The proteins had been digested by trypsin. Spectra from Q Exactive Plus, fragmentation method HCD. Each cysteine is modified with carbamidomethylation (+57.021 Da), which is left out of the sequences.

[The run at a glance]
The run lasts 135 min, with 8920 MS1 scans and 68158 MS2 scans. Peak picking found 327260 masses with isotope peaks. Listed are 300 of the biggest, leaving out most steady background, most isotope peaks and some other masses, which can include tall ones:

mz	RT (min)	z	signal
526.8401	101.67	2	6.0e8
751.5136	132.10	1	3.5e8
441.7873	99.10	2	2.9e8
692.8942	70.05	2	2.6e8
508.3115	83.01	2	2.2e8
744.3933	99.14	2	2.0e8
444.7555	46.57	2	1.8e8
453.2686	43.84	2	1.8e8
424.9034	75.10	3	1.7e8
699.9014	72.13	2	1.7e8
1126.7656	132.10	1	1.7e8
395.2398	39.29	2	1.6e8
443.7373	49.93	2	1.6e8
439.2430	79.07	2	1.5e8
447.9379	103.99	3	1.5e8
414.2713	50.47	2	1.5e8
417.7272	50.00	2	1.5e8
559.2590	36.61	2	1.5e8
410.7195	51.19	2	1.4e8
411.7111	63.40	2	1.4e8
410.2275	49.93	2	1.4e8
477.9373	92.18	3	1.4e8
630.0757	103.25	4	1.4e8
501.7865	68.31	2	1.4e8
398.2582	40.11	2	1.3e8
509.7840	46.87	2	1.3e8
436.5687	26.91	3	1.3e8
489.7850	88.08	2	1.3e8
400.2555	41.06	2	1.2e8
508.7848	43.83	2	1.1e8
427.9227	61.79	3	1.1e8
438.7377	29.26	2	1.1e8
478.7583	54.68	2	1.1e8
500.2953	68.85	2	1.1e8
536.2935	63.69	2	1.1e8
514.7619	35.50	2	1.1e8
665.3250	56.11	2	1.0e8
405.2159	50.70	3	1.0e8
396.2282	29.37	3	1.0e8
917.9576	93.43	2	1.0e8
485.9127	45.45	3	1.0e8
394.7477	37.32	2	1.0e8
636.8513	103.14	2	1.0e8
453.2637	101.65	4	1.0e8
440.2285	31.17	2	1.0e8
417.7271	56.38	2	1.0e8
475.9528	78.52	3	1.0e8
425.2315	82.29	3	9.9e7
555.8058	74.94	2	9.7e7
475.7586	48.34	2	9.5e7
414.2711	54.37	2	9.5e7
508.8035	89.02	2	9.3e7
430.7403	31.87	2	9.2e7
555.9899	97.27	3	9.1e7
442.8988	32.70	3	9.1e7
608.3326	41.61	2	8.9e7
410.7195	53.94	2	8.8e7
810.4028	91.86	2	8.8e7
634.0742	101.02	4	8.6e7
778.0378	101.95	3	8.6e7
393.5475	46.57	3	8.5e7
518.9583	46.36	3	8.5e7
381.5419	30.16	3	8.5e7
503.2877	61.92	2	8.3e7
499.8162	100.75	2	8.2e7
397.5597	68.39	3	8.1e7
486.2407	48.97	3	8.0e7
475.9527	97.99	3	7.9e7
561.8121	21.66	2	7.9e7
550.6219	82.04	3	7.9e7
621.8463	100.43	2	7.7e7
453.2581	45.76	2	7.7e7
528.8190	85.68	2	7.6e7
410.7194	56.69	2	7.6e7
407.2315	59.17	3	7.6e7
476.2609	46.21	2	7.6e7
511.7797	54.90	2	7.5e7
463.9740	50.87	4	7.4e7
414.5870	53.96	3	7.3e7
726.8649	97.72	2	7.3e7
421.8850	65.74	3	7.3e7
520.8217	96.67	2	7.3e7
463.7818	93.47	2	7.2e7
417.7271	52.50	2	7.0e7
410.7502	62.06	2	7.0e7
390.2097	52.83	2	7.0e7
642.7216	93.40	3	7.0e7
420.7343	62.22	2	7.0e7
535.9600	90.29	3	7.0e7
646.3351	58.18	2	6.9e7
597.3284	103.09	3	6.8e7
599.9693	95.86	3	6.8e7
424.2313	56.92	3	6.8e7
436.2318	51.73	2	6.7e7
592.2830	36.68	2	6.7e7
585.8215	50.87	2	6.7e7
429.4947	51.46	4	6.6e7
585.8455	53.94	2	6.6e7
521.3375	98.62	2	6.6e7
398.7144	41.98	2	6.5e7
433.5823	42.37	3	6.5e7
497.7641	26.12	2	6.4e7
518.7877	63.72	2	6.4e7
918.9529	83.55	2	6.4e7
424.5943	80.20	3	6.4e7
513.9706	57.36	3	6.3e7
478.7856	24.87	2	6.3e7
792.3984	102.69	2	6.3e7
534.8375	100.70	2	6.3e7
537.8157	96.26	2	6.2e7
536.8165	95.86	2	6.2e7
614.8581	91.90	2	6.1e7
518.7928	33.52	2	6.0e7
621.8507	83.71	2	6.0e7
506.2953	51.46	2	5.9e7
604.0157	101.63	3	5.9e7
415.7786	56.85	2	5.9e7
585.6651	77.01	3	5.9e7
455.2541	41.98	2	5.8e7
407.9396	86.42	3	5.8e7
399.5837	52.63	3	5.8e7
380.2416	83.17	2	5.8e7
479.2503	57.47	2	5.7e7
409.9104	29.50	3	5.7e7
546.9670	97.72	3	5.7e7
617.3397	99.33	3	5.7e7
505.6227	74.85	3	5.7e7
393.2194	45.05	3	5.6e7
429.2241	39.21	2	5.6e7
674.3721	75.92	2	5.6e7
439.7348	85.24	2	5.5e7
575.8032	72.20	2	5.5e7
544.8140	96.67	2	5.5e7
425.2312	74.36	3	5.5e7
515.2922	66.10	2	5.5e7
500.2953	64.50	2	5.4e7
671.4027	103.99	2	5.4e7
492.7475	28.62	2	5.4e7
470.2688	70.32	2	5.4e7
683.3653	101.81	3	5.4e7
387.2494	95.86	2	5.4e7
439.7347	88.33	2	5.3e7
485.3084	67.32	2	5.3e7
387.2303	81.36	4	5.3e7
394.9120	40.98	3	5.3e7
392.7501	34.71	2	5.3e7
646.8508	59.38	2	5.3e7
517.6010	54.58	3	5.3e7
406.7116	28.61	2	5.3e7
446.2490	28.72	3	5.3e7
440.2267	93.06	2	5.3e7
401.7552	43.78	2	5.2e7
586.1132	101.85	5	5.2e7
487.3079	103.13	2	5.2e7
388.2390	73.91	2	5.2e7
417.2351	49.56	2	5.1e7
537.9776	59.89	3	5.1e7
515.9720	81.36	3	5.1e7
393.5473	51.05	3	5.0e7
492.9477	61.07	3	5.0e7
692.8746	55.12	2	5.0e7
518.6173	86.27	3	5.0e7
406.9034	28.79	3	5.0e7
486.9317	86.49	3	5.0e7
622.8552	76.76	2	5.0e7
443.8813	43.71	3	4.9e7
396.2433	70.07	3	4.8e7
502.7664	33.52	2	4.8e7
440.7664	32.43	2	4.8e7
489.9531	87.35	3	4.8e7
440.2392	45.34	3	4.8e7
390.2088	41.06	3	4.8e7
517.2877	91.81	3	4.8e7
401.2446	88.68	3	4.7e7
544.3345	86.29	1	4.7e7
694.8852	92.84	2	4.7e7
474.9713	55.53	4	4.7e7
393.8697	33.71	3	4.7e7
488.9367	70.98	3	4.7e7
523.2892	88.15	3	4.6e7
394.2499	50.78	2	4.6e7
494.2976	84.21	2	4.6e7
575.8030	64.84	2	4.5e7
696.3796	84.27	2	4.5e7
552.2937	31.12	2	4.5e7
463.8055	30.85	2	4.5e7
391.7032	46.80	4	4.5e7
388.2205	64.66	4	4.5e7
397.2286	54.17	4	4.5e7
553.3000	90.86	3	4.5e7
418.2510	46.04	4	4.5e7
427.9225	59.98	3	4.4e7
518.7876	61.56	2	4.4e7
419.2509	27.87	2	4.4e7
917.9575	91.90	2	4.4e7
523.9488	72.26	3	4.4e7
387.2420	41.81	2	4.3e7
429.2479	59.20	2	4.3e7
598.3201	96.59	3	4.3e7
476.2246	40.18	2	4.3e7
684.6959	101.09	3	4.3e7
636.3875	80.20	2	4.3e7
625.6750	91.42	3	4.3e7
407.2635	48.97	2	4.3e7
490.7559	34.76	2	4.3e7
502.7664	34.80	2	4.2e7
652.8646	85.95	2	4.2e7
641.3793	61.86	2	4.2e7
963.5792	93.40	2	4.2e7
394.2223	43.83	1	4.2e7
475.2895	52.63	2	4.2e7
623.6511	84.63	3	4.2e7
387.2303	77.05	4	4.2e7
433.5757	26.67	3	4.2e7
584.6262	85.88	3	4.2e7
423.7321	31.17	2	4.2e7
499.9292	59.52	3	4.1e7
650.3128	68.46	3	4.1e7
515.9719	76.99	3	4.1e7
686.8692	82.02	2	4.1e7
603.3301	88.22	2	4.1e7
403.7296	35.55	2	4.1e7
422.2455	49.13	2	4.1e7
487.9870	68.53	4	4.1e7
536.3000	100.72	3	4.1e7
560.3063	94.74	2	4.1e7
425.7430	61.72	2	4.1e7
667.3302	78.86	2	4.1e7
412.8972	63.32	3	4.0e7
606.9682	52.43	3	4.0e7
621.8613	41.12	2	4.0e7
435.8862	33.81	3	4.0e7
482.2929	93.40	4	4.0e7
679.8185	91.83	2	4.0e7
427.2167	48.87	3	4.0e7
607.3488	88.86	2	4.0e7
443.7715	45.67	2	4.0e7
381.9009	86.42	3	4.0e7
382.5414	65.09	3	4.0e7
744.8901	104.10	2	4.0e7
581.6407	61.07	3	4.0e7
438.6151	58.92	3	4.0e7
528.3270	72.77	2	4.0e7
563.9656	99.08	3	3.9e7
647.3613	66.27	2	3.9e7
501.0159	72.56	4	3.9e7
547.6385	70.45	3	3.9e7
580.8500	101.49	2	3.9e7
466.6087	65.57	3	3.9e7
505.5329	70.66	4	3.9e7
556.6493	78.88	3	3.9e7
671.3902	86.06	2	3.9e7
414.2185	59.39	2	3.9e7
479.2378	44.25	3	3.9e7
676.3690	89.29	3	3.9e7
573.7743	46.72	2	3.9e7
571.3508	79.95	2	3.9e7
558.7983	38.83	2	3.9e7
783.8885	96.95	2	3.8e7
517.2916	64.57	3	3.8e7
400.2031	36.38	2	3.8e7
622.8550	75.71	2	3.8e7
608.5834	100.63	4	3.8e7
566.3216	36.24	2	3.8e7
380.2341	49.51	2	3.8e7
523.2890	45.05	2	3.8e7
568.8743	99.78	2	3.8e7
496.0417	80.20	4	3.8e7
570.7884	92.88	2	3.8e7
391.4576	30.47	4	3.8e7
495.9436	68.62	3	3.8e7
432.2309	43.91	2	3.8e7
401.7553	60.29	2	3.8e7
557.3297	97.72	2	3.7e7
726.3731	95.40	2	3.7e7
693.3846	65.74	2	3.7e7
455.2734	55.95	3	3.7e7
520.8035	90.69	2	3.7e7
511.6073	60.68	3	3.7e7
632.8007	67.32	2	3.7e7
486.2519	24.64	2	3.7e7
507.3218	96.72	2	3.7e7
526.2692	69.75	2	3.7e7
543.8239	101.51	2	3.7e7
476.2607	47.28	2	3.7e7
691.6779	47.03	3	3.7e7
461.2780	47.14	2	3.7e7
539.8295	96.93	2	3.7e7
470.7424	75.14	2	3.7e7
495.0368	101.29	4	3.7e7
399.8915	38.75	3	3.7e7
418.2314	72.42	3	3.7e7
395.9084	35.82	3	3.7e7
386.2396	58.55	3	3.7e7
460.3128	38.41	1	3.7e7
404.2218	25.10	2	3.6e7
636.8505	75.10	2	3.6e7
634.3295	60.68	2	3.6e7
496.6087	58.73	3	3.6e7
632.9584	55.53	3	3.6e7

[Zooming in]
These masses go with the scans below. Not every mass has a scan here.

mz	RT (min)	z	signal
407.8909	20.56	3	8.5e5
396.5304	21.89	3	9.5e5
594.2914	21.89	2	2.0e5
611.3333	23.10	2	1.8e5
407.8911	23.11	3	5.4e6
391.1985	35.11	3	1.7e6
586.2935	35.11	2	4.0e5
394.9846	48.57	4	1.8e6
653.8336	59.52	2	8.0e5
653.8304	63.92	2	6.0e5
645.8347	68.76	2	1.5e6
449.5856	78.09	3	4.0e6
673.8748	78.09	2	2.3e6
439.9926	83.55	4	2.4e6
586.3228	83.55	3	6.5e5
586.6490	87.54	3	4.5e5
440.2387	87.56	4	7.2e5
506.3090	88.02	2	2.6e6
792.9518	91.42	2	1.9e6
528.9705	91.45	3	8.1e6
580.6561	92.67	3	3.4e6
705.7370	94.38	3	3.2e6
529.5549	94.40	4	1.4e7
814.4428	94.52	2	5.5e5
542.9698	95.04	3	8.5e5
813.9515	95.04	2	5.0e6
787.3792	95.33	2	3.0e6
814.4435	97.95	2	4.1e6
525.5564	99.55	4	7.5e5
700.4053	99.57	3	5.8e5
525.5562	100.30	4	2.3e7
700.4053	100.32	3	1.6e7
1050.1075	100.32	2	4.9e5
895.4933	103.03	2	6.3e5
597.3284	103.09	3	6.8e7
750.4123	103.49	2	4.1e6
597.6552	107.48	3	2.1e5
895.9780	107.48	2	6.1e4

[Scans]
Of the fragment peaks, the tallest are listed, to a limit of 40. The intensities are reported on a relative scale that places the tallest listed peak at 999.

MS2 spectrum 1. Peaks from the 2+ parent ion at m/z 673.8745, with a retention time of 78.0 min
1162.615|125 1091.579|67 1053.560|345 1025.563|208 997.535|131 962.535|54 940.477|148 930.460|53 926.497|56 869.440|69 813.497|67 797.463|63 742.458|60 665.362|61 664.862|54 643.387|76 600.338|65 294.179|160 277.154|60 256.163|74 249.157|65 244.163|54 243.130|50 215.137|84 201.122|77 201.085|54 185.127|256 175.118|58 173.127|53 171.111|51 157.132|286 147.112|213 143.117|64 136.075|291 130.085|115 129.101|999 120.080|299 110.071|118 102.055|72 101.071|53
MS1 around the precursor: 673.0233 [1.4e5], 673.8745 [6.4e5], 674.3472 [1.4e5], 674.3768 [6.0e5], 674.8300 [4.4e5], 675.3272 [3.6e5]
Assigned peaks:
1053.560  b11
120.080  F immonium
157.132  a2
185.127  b2
1025.563  a11
294.179  y2
940.477  b10
1162.615  y11
256.163  b3
102.055  E immonium
1091.579  y10
665.362  parent-NH3++
277.154  y2-NH3
664.862  parent-H2O++
962.535  y9
Proposed peptides:
  ALAEAAREAGLKF: very likely

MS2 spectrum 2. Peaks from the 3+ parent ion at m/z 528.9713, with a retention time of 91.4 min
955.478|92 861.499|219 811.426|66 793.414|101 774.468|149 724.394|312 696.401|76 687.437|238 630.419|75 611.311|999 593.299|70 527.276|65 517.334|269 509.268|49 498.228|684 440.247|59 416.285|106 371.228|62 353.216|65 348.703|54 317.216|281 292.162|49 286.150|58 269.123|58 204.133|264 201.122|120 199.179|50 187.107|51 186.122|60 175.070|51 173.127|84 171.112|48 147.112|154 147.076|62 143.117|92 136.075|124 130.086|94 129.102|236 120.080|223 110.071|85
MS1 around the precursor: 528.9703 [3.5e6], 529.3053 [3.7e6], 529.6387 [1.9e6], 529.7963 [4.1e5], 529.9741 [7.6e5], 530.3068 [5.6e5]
Assigned peaks:
611.311  b5
498.228  b4
724.394  b6
317.216  y3
517.334  y5
204.133  y2
687.437  y7
129.102  y1-H2O
861.499  y9
147.112  y1
774.468  y8
201.122  int. LS
416.285  y4
793.414  b7-H2O
130.086  y1-NH3
955.478  b9
143.117  int. GI-CO
173.127  int. LS-CO
696.401  a6
630.419  y6
593.299  b5-H2O
811.426  b7
147.076  int. SS-CO
371.228  int. GITV
186.122  y2-H2O
286.150  b2
269.123  b2-NH3
187.107  y2-NH3
175.070  int. SS
171.112  int. GI
Proposed peptides:
  ERPDLLSSGITVIGK: near certain

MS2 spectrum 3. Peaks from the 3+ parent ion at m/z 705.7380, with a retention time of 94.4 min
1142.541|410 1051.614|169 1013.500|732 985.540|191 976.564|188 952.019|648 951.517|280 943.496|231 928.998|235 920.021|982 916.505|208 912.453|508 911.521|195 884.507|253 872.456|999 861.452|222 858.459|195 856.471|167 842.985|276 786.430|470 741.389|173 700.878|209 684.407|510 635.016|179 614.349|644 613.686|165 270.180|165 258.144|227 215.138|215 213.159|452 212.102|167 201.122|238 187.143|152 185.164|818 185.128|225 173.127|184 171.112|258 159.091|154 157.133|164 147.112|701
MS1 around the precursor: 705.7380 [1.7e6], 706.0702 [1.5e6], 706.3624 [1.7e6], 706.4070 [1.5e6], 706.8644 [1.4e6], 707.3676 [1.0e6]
Assigned peaks:
920.021  y18-CH4SO++
185.164  a2
147.112  y1
952.019  y18++
213.159  b2
842.985  y16++
884.507  y17-CH4SO++
258.144  y2-H2O
916.505  y17++
911.521  b18-H2O++
635.016  y18+++
Proposed peptides:
  VLAM(ox)ILAGGRGSRLDILSEK: toss-up

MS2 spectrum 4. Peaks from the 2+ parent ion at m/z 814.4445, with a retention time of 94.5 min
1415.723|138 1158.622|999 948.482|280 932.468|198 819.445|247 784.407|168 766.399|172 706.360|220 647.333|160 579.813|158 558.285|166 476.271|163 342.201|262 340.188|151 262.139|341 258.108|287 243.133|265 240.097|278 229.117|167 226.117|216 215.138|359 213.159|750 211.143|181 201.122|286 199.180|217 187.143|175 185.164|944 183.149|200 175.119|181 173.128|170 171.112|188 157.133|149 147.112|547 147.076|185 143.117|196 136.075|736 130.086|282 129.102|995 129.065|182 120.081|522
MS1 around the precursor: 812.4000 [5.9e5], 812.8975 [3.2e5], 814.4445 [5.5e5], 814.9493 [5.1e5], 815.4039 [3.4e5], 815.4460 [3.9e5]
Assigned peaks:
1158.622  y10
129.102  y1-H2O
185.164  a2
213.159  b2
147.112  y1
215.138  int. LT
262.139  y2
258.108  int. EQ
201.122  int. VE-CO
130.086  y1-NH3
948.482  y8
240.097  int. EQ-H2O
243.133  int. LE
342.201  b3
819.445  y7
706.360  y6
226.117  int. QP
183.149  int. PL-CO
211.143  int. PL
187.143  int. LT-CO
229.117  int. VE
476.271  y4
579.813  y10++
340.188  int. PLE
1415.723  y12
Proposed peptides:
  IVEQPLELTETLN(deam)K: near certain

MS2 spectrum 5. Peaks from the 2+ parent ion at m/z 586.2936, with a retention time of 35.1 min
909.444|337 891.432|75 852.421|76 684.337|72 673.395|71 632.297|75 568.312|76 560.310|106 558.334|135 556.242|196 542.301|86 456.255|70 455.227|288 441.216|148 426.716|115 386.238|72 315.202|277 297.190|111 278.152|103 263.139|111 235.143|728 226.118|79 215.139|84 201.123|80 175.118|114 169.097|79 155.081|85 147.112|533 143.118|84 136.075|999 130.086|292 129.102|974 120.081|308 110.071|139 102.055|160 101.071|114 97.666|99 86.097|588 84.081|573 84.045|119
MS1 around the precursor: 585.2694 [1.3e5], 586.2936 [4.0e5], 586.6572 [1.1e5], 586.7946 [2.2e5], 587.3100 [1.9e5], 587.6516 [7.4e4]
Assigned peaks:
136.075  Y immonium
129.102  y1-H2O
235.143  a2
84.081  K-NH3 immonium
147.112  y1
909.444  y8
130.086  y1-NH3
455.227  y8++
556.242  y4
441.216  y3
426.716  y7++
263.139  b2
297.190  int. PAK
278.152  y2
155.081  int. GP
226.118  int. GPA
169.097  int. PA
852.421  y7
891.432  y8-H2O
684.337  y5
Proposed peptides:
  YVGPAKDYMK: near certain

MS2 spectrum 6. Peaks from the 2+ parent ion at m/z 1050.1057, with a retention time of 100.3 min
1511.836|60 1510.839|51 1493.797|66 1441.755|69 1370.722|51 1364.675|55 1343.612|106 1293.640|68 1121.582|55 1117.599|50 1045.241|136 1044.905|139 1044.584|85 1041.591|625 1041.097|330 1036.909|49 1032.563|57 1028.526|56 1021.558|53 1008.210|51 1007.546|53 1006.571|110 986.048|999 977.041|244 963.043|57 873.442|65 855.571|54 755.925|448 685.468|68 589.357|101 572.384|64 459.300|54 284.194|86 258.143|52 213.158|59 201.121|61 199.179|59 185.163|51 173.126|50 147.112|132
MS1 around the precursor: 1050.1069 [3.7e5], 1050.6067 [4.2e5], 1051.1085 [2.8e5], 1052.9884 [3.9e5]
Assigned peaks:
1041.591  parent-NH3++
755.925  b15++
1041.097  parent-H2O++
977.041  b19++
147.112  y1
589.357  y5
284.194  b3
1441.755  y14-NH3
1493.797  b15-NH3
201.121  int. LS
1511.836  b15 iso1
213.158  b2
258.143  y2-H2O
1370.722  y13-NH3
185.163  a2
1510.839  b15
1117.599  y10
173.126  int. LS-CO
Proposed peptides:
  VLAMILAGGRGSRLDILSEK: very likely

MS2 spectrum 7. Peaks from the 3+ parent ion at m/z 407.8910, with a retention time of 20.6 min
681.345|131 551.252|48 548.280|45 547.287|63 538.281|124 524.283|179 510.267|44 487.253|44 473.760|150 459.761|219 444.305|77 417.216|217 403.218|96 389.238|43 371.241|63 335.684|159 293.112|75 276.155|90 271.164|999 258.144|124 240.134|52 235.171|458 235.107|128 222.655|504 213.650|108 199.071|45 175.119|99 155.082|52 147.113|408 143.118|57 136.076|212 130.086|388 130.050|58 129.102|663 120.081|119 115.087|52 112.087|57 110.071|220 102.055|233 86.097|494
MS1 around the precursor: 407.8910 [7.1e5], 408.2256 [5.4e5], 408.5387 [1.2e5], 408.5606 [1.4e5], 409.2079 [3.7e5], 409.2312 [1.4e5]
Assigned peaks:
271.164  b4++
129.102  y1-H2O
86.097  L/I immonium
147.113  y1
130.086  y1-NH3
102.055  E immonium
417.216  b6++
136.076  Y immonium
335.684  b5++
473.760  b7++
681.345  y5
258.144  y2-H2O
538.281  b8++
213.650  b3++
276.155  y2
293.112  int. EY
112.087  R-NH3 immonium
389.238  y3
Proposed peptides:
  RIRDEYLEK: near certain

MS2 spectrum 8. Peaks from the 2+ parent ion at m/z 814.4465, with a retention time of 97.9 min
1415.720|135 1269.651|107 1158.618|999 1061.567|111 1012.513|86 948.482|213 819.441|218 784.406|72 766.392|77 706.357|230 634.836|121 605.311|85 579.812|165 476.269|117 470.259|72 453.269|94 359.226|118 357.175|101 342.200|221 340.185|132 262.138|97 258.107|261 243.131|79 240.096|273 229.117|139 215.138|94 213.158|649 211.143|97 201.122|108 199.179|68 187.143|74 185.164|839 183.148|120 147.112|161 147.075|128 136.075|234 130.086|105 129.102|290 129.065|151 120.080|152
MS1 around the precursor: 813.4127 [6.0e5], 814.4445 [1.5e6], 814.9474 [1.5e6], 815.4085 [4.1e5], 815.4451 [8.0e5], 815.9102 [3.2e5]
Same precursor as scan 4, but 3 min later. Recurring here: that scan's y2, y4, y6, y7, y8, y10, y10++ and y12.
Assigned peaks:
1158.618  y10
185.164  a2
213.158  b2
129.102  y1-H2O
240.096  int. EQ-H2O
258.107  int. EQ
706.357  y6
342.200  b3
819.441  y7
948.482  y8
579.812  y10++
147.112  y1
229.117  int. VE
1415.720  y12
340.185  int. PLE
634.836  y11-H2O++
183.148  int. PL-CO
476.269  y4
1061.567  y9
201.122  int. VE-CO
1269.651  y11-NH3
130.086  y1-NH3
357.175  int. VEQ
262.138  y2
211.143  int. PL
453.269  int. PLEL
215.138  int. LT
605.311  y5
243.131  int. LE
187.143  int. LT-CO
470.259  b4
Proposed peptides:
  IVEQPLELTETLN(deam)K: near certain

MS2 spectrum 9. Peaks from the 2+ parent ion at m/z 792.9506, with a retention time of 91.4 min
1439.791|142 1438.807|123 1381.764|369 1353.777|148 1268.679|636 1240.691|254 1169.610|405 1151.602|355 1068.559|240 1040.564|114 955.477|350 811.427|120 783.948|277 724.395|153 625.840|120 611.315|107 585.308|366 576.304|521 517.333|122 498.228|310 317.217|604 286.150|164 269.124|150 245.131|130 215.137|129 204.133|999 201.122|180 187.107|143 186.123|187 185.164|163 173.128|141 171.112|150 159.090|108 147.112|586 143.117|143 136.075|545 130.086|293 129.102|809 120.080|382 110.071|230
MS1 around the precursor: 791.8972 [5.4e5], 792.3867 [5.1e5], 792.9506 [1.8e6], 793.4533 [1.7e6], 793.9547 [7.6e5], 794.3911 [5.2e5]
Same neutral mass as scan 2, in a different charge state and at about the same time. Recurring here: scan 2's b5, b6, b7, b9, y1, y2, y3 and y5.
Assigned peaks:
204.133  y2
129.102  y1-H2O
1268.679  b12
317.217  y3
147.112  y1
576.304  b11-H2O++
1169.610  b11
1381.764  b13
585.308  b11++
1151.602  b11-H2O
955.477  b9
498.228  b4
130.086  y1-NH3
783.948  parent-H2O++
1240.691  a12
1068.559  b10
186.123  y2-H2O
201.122  int. LS
286.150  b2
724.395  b6
269.124  b2-NH3
171.112  int. GI
1353.777  a13
143.117  int. GI-CO
187.107  y2-NH3
173.128  int. LS-CO
215.137  int. IT
517.333  y5
625.840  b12-H2O++
811.427  b7
1040.564  a10
611.315  b5
Proposed peptides:
  ERPDLLSSGITVIGK: near certain

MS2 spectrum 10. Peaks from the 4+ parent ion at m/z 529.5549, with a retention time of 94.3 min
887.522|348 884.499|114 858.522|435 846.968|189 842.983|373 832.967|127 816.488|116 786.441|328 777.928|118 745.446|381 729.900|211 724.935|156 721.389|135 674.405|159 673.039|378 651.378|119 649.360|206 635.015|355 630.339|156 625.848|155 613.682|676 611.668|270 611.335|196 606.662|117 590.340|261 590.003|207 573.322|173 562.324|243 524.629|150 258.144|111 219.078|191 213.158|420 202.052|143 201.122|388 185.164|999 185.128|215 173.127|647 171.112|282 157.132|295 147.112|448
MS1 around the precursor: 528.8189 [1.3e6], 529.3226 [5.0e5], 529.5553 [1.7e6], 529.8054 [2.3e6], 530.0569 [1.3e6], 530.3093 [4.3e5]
Assigned peaks:
185.164  a2
147.112  y1
213.158  b2
842.983  y16++
635.015  y18+++
786.441  y15++
611.668  y17+++ iso1
562.324  y16+++
729.900  y14++
611.335  y17+++
524.629  y15+++
721.389  y14-NH3++
777.928  y15-NH3++
258.144  y2-H2O
Proposed peptides:
  VLAM(ox)ILAGGRGSRLDILSEK: very likely

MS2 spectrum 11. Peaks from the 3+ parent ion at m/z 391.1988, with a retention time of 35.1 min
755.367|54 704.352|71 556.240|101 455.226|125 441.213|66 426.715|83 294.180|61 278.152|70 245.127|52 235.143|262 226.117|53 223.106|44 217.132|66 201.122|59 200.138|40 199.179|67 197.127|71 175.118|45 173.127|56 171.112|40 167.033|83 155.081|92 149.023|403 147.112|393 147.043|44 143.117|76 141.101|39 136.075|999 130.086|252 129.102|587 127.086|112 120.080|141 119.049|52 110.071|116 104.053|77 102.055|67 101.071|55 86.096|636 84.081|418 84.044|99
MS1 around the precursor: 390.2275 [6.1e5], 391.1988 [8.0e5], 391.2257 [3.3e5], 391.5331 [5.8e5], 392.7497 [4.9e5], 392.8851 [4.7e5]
Same neutral mass as scan 5, at another charge and at about the same time. Shared peaks include scan 5's y1, y2, y3, y4, y7++ and y8++.
Assigned peaks:
136.075  Y immonium
129.102  y1-H2O
84.081  K-NH3 immonium
147.112  y1
235.143  a2
130.086  y1-NH3
455.226  y8++
127.086  int. GP-CO
556.240  y4
155.081  int. GP
426.715  y7++
104.053  M immonium
278.152  y2
441.213  y3
755.367  y6
226.117  int. GPA
245.127  b2-H2O
200.138  int. AK
Proposed peptides:
  YVGPAKDYMK: near certain

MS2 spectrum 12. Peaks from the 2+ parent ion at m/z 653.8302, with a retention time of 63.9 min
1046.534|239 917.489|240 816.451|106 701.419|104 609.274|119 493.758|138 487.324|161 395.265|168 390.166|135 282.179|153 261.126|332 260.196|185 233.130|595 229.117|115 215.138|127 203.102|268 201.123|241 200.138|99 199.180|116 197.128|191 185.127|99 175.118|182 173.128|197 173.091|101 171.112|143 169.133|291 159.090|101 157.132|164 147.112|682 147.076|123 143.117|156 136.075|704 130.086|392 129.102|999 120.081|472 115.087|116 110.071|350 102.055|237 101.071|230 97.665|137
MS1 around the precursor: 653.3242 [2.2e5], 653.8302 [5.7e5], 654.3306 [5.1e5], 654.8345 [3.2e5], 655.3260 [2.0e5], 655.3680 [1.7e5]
Assigned peaks:
129.102  y1-H2O
147.112  y1
233.130  a2
130.086  y1-NH3
261.126  b2
917.489  y9
1046.534  y10
102.055  E immonium
197.128  b2-CH4SO
260.196  y2
487.324  y5
390.166  b3
816.451  y8
701.419  y7
Proposed peptides:
  M(ox)LETDVDGAVIK: near certain

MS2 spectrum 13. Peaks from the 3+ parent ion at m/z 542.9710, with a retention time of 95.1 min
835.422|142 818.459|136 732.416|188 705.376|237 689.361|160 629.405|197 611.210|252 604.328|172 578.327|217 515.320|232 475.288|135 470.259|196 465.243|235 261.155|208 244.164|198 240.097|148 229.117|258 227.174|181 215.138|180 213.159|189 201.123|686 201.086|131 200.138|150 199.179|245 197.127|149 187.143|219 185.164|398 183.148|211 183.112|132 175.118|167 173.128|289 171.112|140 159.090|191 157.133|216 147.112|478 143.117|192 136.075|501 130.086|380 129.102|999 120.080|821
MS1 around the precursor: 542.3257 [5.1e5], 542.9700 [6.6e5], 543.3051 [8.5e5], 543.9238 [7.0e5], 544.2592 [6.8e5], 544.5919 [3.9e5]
Compared with scan 4, the neutral mass is about 0.98 Da lighter. Shared peaks include that scan's b2 and y1. Moved by the same mass: that scan's y2 to 261.155, y4 to 475.288, y6 to 705.376, y7 to 818.459.
Assigned peaks:
129.102  y1-H2O
147.112  y1
185.164  a2
130.086  y1-NH3
705.376  y6
261.155  y2
470.259  b4
213.159  b2
604.328  y5
818.459  y7
475.288  y4
Proposed peptides:
  IVEQPLELTETLNK: near certain

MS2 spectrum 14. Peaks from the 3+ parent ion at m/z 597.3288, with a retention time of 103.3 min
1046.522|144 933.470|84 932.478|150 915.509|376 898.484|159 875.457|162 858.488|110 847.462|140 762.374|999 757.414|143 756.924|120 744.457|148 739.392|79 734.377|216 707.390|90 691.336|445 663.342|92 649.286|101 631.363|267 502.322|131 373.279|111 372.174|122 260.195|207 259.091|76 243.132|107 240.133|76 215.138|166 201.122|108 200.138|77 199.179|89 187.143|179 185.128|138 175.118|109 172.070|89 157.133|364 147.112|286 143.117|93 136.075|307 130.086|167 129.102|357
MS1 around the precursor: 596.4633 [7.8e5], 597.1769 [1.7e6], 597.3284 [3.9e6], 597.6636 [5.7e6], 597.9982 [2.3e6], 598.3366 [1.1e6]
Assigned peaks:
762.374  b6
691.336  b5
915.509  y8
157.133  int. AI-CO
129.102  y1-H2O
136.075  Y immonium
147.112  y1
631.363  y5
734.377  a6
260.195  y2
187.143  y3++
130.086  y1-NH3
215.138  a2
875.457  b7
898.484  y8-NH3
932.478  b8
1046.522  b9
847.462  a7
185.128  int. AI
502.322  y4
372.174  int. LEE
373.279  y3
858.488  y7
243.132  b2
663.342  a5
172.070  int. GN
259.091  int. EE
Proposed peptides:
  IERYEAIGNLEEILK: near certain

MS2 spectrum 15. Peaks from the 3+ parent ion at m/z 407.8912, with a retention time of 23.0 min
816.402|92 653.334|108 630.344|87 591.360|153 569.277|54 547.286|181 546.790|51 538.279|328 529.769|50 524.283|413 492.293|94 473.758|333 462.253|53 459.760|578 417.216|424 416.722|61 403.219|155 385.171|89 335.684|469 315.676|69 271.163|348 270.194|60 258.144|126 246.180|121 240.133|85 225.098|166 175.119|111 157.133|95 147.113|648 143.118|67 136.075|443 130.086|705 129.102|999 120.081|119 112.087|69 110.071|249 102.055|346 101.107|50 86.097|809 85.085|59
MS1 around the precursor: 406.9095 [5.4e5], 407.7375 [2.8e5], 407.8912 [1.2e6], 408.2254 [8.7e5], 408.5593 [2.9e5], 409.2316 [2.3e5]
Same precursor as scan 7, but 2 min later. The peaks in common include that scan's b4++, b5++, b6++, b7++, b8++ and y1.
Assigned peaks:
129.102  y1-H2O
86.097  L/I immonium
130.086  y1-NH3
147.113  y1
335.684  b5++
136.075  Y immonium
417.216  b6++
271.163  b4++
102.055  E immonium
473.758  b7++
538.279  b8++
258.144  y2-H2O
653.334  b5-NH3
816.402  b6-NH3
112.087  R-NH3 immonium
270.194  b2
529.769  b8-NH3++
101.107  K immonium
Proposed peptides:
  RIRDEYLEK: near certain

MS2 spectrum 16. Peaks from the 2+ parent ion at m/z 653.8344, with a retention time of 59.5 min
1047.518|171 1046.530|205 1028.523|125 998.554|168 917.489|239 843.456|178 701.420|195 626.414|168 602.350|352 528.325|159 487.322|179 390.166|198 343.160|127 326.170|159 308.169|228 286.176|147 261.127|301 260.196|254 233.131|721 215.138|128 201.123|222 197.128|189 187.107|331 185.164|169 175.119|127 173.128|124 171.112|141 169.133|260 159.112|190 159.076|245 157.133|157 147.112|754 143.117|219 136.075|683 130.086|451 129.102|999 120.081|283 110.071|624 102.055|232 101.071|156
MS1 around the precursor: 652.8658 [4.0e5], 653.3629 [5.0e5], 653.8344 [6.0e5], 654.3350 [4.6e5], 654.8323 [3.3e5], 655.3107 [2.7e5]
Same precursor as scan 12, but 4 min earlier. Shared peaks include that scan's b2, b3, y1, y2, y5, y7, y9 and y10.
Assigned peaks:
129.102  y1-H2O
147.112  y1
233.131  a2
130.086  y1-NH3
602.350  y6
261.127  b2
260.196  y2
917.489  y9
102.055  E immonium
1046.530  y10
390.166  b3
701.420  y7
197.128  b2-CH4SO
487.322  y5
326.170  b3-CH4SO
343.160  int. VDGA
1028.523  y10-H2O
Proposed peptides:
  M(ox)LETDVDGAVIK: near certain

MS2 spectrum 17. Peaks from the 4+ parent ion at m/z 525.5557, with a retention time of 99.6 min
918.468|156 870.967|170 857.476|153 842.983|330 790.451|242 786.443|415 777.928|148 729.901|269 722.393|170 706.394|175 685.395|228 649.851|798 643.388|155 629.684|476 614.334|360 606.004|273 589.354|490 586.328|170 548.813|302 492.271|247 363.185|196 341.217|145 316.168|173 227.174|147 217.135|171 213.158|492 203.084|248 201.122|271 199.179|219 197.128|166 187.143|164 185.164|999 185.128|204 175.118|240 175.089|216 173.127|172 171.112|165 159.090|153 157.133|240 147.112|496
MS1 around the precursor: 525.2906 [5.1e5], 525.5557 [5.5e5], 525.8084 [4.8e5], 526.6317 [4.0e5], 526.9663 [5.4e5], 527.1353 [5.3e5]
The same neutral mass as scan 6, at another charge. Recurring here: that scan's b2, y1 and y5.
Assigned peaks:
185.164  a2
147.112  y1
213.158  b2
589.354  y5
629.684  y18+++
786.443  y15++
842.983  y16++
606.004  y17+++
201.122  int. LS
729.901  y14++
203.084  int. AM
157.133  int. LA-CO
199.179  int. IL-CO
175.089  int. AM-CO
185.128  int. LA
363.185  y3
316.168  int. LAM
173.127  int. LS-CO
777.928  y15-NH3++
227.174  int. IL
Proposed peptides:
  VLAMILAGGRGSRLDILSEK: very likely

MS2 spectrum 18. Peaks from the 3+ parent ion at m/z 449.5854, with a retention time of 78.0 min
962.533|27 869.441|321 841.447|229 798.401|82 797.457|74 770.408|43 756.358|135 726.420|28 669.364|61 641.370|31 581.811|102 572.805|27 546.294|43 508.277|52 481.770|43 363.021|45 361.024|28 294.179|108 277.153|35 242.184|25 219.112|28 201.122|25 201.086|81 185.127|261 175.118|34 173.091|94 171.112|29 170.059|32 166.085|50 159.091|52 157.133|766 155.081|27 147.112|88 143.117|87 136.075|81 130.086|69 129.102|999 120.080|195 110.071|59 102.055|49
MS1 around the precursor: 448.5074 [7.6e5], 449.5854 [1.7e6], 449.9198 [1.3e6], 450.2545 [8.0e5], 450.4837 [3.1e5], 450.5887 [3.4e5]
Same neutral mass as scan 1, at another charge and at about the same time. Recurring here: that scan's b2, y2 and y9.
Assigned peaks:
157.133  a2
185.127  b2
120.080  F immonium
294.179  y2
581.811  y11++
166.085  y1
102.055  E immonium
546.294  y10++
481.770  y9++
277.153  y2-NH3
962.533  y9
572.805  y11-H2O++
Proposed peptides:
  ALAEAAREAGLKF: very likely

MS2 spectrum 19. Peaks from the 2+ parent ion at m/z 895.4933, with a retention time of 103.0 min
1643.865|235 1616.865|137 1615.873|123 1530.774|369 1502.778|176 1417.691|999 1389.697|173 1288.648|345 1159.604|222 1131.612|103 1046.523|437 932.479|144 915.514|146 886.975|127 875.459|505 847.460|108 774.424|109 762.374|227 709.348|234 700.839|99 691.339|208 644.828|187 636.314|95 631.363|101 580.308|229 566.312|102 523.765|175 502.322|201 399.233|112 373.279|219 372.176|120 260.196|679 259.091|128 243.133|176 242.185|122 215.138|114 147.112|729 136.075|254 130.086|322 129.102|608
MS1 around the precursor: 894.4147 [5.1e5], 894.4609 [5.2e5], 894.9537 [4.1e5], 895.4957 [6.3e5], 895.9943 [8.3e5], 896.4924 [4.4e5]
Same neutral mass as scan 14, in a different charge state and at about the same time. Recurring here: scan 14's b8, b9, y1, y2, y3, y4, y5 and y8.
Assigned peaks:
1417.691  b12
147.112  y1
260.196  y2
129.102  y1-H2O
875.459  b7
1046.523  b9
1530.774  b13
1288.648  b11
130.086  y1-NH3
136.075  Y immonium
1643.865  b14
709.348  b12++
580.308  b10++
762.374  b6
1159.604  b10
373.279  y3
691.339  b5
502.322  y4
644.828  b11++
243.133  b2
1502.778  a13
523.765  b9++
1389.697  a12
915.514  y8
932.479  b8
1616.865  a14 iso1
259.091  int. EE
886.975  parent-NH3++
1615.873  a14
242.185  y2-H2O
372.176  int. LEE
215.138  a2
399.233  b3
774.424  y13++
847.460  a7
1131.612  a10
631.363  y5
700.839  b12-NH3++
636.314  b11-NH3++
Proposed peptides:
  IERYEAIGNLEEILK: very likely

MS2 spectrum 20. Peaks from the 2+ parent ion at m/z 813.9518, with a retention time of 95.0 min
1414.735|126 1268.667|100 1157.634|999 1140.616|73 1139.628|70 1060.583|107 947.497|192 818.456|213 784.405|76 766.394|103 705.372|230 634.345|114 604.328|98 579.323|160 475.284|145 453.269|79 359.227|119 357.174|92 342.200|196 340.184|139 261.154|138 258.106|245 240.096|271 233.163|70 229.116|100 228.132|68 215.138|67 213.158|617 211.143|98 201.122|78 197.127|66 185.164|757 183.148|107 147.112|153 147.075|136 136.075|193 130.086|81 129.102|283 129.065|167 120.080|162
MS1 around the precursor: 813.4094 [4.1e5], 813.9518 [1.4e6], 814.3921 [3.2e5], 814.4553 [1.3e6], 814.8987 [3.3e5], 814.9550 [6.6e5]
The same neutral mass as scan 13, at another charge and at about the same time. Shared peaks include scan 13's b2, y1, y2, y4, y5, y6 and y7.
Assigned peaks:
1157.634  y10
185.164  a2
213.158  b2
129.102  y1-H2O
240.096  int. EQ-H2O
258.106  int. EQ
705.372  y6
818.456  y7
342.200  b3
947.497  y8
579.323  y10++
147.112  y1
475.284  y4
340.184  int. PLE
261.154  y2
1414.735  y12
634.345  y11-H2O++
183.148  int. PL-CO
1060.583  y9
1268.667  y11-NH3
229.116  int. VE
604.328  y5
211.143  int. PL
357.174  int. VEQ
130.086  y1-NH3
453.269  int. PLEL
201.122  int. VE-CO
1140.616  y10-NH3
1139.628  y10-H2O
228.132  int. LN
215.138  int. LT
197.127  int. LT-H2O
Proposed peptides:
  IVEQPLELTETLNK: near certain

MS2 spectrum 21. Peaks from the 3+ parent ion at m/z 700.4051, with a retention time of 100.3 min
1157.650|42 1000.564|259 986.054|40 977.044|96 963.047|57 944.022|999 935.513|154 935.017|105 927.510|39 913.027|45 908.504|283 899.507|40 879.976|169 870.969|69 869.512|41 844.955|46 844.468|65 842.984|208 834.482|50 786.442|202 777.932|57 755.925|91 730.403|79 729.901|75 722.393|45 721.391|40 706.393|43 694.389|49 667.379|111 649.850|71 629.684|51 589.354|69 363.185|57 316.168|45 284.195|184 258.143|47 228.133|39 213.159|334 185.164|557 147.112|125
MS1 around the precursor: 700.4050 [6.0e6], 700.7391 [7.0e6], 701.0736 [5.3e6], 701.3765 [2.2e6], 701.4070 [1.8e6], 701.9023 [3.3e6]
Same neutral mass as scan 17, at another charge. The peaks in common include that scan's b2, y1, y3, y5, y14++, y15++, y16++ and y18+++.
Assigned peaks:
944.022  y18++
185.164  a2
213.159  b2
908.504  y17++
1000.564  y19++
842.984  y16++
786.442  y15++
284.195  b3
935.513  y18-NH3++
147.112  y1
667.379  y19+++
935.017  y18-H2O++
977.044  b19++
755.925  b15++
730.403  y14++ iso1
729.901  y14++
589.354  y5
363.185  y3
777.932  y15-NH3++
629.684  y18+++
694.389  y13++
258.143  y2-H2O
316.168  int. LAM
899.507  y17-H2O++
721.391  y14-NH3++
Proposed peptides:
  VLAMILAGGRGSRLDILSEK: near certain

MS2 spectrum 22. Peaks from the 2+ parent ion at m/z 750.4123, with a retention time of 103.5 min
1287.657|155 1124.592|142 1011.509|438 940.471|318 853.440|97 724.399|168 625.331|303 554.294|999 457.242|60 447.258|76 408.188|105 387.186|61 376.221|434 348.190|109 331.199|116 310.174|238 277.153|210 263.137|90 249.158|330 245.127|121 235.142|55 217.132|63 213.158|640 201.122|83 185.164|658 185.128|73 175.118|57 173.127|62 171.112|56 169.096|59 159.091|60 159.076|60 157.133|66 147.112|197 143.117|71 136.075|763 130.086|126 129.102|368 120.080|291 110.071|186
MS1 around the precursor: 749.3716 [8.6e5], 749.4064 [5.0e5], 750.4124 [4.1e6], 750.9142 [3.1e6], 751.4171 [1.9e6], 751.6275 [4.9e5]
Assigned peaks:
554.294  y4
136.075  Y immonium
185.164  a2
213.158  b2
1011.509  y9
376.221  b3
129.102  y1-H2O
249.158  int. YL-CO
940.471  y8
625.331  y5
120.080  F immonium
310.174  y2
277.153  int. YL
147.112  y1
724.399  y6
1287.657  y11
1124.592  y10
130.086  y1-NH3
245.127  int. PF
348.190  int. YLA
408.188  int. PFY
853.440  y7
263.137  int. VY
447.258  int. VYLA
185.128  int. LA
143.117  int. VA-CO
157.133  int. LA-CO
217.132  int. PF-CO
387.186  int. ASEV
159.076  int. AS
457.242  y3
169.096  int. AP
171.112  int. VA
235.142  int. VY-CO
Proposed peptides:
  IVYLASEVAPFYK: near certain

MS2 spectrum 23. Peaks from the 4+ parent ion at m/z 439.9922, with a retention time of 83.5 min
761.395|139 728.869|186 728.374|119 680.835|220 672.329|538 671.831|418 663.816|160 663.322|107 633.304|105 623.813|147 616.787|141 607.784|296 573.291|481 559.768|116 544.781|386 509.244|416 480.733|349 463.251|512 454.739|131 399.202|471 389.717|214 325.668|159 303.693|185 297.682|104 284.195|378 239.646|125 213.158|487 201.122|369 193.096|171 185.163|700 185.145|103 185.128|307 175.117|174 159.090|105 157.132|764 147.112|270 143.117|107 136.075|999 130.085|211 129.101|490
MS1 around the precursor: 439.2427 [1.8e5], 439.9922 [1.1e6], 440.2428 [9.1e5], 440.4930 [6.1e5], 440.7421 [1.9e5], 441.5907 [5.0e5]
Assigned peaks:
136.075  Y immonium
157.132  int. LA-CO
185.163  a2
672.329  y11-NH3++
463.251  y7++
129.101  y1-H2O
213.158  b2
573.291  y9++
671.831  y11-H2O++
544.781  y8++
284.195  b3
185.128  int. LA
147.112  y1
680.835  y11++
389.717  y6++
130.085  y1-NH3
728.869  y12-NH3++
303.693  y4++
623.813  y10++
761.395  y6-NH3
454.739  y7-NH3++
728.374  y12-H2O++
Proposed peptides:
  VLAINTGYFGDRFRK: near certain

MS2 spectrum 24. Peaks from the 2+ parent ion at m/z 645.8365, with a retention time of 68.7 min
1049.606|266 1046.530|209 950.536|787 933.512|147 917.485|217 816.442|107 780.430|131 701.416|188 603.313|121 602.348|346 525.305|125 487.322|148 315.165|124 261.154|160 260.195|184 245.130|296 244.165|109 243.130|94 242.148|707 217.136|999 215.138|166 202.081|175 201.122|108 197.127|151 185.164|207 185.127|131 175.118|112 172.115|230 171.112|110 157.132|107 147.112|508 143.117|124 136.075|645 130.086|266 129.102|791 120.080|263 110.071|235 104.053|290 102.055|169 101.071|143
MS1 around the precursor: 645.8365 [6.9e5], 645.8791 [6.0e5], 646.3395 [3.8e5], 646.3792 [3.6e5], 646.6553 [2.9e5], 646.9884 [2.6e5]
Against scan 12, the neutral mass is about 15.99 Da lighter. Shared peaks include scan 12's y1, y2, y5, y7, y8, y9 and y10.
Assigned peaks:
217.136  a2
129.102  y1-H2O
147.112  y1
602.348  y6
245.130  b2
104.053  M immonium
130.086  y1-NH3
917.485  y9
1046.530  y10
701.416  y7
260.195  y2
102.055  E immonium
487.322  y5
816.442  y8
Proposed peptides:
  MLETDVDGAVIK: near certain

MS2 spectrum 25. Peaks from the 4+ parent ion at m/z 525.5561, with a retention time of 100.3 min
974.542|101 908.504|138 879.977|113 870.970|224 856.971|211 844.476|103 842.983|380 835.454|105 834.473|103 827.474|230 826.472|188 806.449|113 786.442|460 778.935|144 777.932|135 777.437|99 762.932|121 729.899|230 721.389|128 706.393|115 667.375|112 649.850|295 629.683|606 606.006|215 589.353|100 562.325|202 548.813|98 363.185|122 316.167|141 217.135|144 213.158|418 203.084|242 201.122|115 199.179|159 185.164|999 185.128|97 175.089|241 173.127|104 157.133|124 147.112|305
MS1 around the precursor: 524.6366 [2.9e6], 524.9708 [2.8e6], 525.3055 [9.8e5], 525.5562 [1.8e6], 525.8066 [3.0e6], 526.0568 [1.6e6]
Same neutral mass as scan 6, at another charge and at about the same time. Shared peaks include that scan's b2, y1 and y5.
Assigned peaks:
185.164  a2
629.683  y18+++
786.442  y15++
213.158  b2
842.983  y16++
147.112  y1
203.084  int. AM
175.089  int. AM-CO
729.899  y14++
606.006  y17+++
562.325  y16+++
316.167  int. LAM
908.504  y17++
777.932  y15-NH3++
721.389  y14-NH3++
157.133  int. LA-CO
363.185  y3
201.122  int. LS
667.375  y19+++
173.127  int. LS-CO
834.473  y16-NH3++
589.353  y5
777.437  y15-H2O++
185.128  int. LA
Proposed peptides:
  VLAMILAGGRGSRLDILSEK: near certain

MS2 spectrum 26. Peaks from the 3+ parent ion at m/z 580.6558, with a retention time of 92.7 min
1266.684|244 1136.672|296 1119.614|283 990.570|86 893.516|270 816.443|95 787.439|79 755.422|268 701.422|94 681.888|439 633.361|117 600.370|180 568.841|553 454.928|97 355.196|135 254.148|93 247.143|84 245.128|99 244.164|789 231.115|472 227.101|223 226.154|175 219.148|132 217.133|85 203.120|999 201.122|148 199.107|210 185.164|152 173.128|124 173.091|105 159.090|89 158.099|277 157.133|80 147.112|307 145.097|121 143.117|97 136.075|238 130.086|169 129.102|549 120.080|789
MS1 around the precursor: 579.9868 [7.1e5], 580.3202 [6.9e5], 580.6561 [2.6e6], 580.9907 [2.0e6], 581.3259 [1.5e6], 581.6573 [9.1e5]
Assigned peaks:
203.120  a2
244.164  y2
120.080  F immonium
568.841  y10++
129.102  y1-H2O
231.115  b2
681.888  y12++
147.112  y1
1136.672  y10
755.422  y13++
227.101  int. PE
199.107  int. PE-CO
226.154  y2-H2O
130.086  y1-NH3
355.196  y3-H2O
219.148  int. VF-CO
633.361  y11++
245.128  int. FP
454.928  y12+++
217.133  int. FP-CO
247.143  int. VF
Proposed peptides:
  MVFPEPVIRQAVEPK: very likely

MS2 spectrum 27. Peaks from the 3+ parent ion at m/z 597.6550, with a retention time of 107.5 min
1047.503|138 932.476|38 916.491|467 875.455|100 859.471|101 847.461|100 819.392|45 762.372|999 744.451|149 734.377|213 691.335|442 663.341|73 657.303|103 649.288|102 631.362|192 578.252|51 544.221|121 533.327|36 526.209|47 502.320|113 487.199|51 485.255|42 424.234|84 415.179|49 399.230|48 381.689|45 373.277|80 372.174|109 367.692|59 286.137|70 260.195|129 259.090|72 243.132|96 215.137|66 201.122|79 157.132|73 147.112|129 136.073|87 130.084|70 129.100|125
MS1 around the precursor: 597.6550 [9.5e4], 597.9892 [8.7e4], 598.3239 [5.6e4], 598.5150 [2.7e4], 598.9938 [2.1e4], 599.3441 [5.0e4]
Against scan 19, this peptide measures about 0.97 Da heavier. The peaks in common include that scan's b6, b7, b8, y1, y2, y3, y4 and y5. Moved by the same mass: scan 19's b9 to 1047.503, y8 to 916.491.
Assigned peaks:
762.372  b6
916.491  y8
691.335  b5
734.377  a6
631.362  y5
744.451  y6
1047.503  b9
147.112  y1
260.195  y2
129.100  y1-H2O
502.320  y4
372.174  int. LEE
859.471  y7
875.455  b7
847.461  a7
243.132  b2
136.073  Y immonium
373.277  y3
663.341  a5
259.090  int. EE
286.137  int. IGN(deam)
130.084  y1-NH3
215.137  a2
578.252  int. ERYE
487.199  int. N(deam)LEE
415.179  int. GN(deam)LE
399.230  b3
381.689  b6++
485.255  int. LEEI
932.476  b8
Proposed peptides:
  IERYEAIGN(deam)LEEILK: near certain

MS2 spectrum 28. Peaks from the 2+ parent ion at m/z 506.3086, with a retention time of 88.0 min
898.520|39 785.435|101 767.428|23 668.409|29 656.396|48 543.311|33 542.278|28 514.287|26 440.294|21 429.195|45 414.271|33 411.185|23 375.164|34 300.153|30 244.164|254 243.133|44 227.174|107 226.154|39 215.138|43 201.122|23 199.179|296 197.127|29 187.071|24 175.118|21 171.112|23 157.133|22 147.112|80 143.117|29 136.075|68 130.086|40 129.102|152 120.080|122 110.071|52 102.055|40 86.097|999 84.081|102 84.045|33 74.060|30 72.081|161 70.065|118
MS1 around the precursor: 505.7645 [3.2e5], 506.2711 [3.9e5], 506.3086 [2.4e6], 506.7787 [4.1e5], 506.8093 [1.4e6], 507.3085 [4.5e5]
Assigned peaks:
86.097  L/I immonium
199.179  a2
244.164  y2
129.102  y1-H2O
70.065  P immonium
227.174  b2
84.081  K-NH3 immonium
785.435  y7
147.112  y1
656.396  y6
429.195  int. EIEG
243.133  int. LE
215.138  int. LE-CO
130.086  y1-NH3
102.055  E immonium
226.154  y2-H2O
898.520  y8
543.311  y5
414.271  y4
84.045  E-H2O immonium
300.153  int. IEG
143.117  int. GL-CO
187.071  int. EG
767.428  y7-H2O
171.112  int. GL
Proposed peptides:
  ILEIEGLPK: near certain

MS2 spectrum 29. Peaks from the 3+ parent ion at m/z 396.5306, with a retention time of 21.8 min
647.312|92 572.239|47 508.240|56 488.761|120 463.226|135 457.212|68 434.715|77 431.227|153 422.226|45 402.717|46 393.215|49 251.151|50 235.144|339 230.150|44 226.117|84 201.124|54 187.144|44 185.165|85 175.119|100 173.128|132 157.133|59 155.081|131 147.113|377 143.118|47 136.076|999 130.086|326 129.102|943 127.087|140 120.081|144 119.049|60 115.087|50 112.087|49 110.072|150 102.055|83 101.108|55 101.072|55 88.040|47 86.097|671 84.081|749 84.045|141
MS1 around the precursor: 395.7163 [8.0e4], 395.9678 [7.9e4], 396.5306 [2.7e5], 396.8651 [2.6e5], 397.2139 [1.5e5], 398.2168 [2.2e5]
Relative to scan 11, this peptide measures about 16.00 Da heavier. Shared peaks include that scan's y1. Moved by the same mass, divided by the ion's charge: scan 11's y3 to 457.212, y4 to 572.239, y7++ to 434.715, y8++ to 463.226.
Assigned peaks:
136.076  Y immonium
129.102  y1-H2O
84.081  K-NH3 immonium
147.113  y1
235.144  a2
130.086  y1-NH3
431.227  y8-CH4SO++
463.226  y8++
226.117  int. GPA
434.715  y7++
457.212  y3
508.240  y4-CH4SO
101.108  K immonium
393.215  y3-CH4SO
88.040  D immonium
572.239  y4
402.717  y7-CH4SO++
230.150  y2-CH4SO
Proposed peptides:
  YVGPAKDYM(ox)K: near certain

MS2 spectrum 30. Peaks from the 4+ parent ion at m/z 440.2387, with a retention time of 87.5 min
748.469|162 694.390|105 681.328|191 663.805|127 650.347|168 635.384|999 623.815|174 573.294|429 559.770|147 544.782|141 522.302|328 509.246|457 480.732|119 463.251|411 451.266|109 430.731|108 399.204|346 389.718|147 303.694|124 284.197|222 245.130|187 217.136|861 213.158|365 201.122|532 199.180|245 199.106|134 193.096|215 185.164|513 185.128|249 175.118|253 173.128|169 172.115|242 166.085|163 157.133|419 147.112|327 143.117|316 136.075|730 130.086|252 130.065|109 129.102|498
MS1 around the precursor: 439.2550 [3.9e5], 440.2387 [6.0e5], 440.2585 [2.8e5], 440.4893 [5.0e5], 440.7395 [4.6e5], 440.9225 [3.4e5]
Compared with scan 23, this peptide measures about 0.99 Da heavier. The peaks in common include that scan's b3, y1, y4++, y6++, y7++, y8++, y9++ and y10++. Shifted by that mass, divided by the ion's charge: that scan's y11++ to 681.328.
Assigned peaks:
136.075  Y immonium
185.164  a2
129.102  y1-H2O
573.294  y9++
463.251  y7++
213.158  b2
147.112  y1
130.086  y1-NH3
284.197  b3
681.328  y11++
623.815  y10++
389.718  y6++
544.782  y8++
303.694  y4++
Proposed peptides:
  VLAIN(deam)TGYFGDRFRK: very likely

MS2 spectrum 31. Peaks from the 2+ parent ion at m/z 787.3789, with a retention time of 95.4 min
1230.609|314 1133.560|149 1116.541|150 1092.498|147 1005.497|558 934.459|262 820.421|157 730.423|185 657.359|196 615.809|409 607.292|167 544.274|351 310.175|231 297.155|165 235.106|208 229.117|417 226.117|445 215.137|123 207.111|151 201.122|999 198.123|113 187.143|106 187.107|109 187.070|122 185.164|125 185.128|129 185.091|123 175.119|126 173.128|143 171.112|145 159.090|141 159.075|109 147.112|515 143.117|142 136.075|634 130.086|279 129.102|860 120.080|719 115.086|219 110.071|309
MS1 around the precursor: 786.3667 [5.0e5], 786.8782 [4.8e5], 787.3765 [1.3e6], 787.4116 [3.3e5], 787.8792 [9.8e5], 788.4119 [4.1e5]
Assigned peaks:
201.122  a2
129.102  y1-H2O
120.080  F immonium
136.075  Y immonium
1005.497  y8
147.112  y1
226.117  int. PQ
229.117  b2
615.809  y10++
544.274  y4
1230.609  y10
130.086  y1-NH3
934.459  y7
310.175  y2
235.106  int. SF
657.359  y5
607.292  y10-NH3++
297.155  int. PQA
820.421  y6
207.111  int. SF-CO
1116.541  y9-NH3
1133.560  y9
198.123  int. PQ-CO
Proposed peptides:
  DIDPQANYISFYK: near certain

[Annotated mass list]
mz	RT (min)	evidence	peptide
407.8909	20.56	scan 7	RIRDEYLEK
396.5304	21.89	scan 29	YVGPAKDYM(ox)K
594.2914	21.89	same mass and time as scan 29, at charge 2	YVGPAKDYM(ox)K
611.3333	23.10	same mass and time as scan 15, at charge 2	RIRDEYLEK
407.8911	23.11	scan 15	RIRDEYLEK
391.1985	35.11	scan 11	YVGPAKDYMK
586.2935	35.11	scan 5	YVGPAKDYMK
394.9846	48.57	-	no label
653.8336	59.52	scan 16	M(ox)LETDVDGAVIK
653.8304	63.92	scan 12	M(ox)LETDVDGAVIK
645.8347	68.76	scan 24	MLETDVDGAVIK
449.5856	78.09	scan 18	ALAEAAREAGLKF
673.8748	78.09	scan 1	ALAEAAREAGLKF
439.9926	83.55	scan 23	VLAINTGYFGDRFRK
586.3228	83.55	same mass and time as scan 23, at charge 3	VLAINTGYFGDRFRK
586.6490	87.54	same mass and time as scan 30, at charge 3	VLAIN(deam)TGYFGDRFRK
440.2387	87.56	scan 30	VLAIN(deam)TGYFGDRFRK
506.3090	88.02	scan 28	ILEIEGLPK
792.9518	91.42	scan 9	ERPDLLSSGITVIGK
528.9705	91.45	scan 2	ERPDLLSSGITVIGK
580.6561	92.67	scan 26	MVFPEPVIRQAVEPK
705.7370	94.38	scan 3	VLAM(ox)ILAGGRGSRLDILSEK (uncertain)
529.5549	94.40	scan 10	VLAM(ox)ILAGGRGSRLDILSEK
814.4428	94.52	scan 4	IVEQPLELTETLN(deam)K
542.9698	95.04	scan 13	IVEQPLELTETLNK
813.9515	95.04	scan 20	IVEQPLELTETLNK
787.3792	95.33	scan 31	DIDPQANYISFYK
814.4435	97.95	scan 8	IVEQPLELTETLN(deam)K
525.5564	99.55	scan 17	VLAMILAGGRGSRLDILSEK
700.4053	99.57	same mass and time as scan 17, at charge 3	VLAMILAGGRGSRLDILSEK
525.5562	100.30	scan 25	VLAMILAGGRGSRLDILSEK
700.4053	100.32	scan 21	VLAMILAGGRGSRLDILSEK
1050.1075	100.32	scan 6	VLAMILAGGRGSRLDILSEK
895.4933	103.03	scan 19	IERYEAIGNLEEILK
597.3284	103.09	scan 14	IERYEAIGNLEEILK
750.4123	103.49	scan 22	IVYLASEVAPFYK
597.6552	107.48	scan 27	IERYEAIGN(deam)LEEILK
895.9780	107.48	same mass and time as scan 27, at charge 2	IERYEAIGN(deam)LEEILK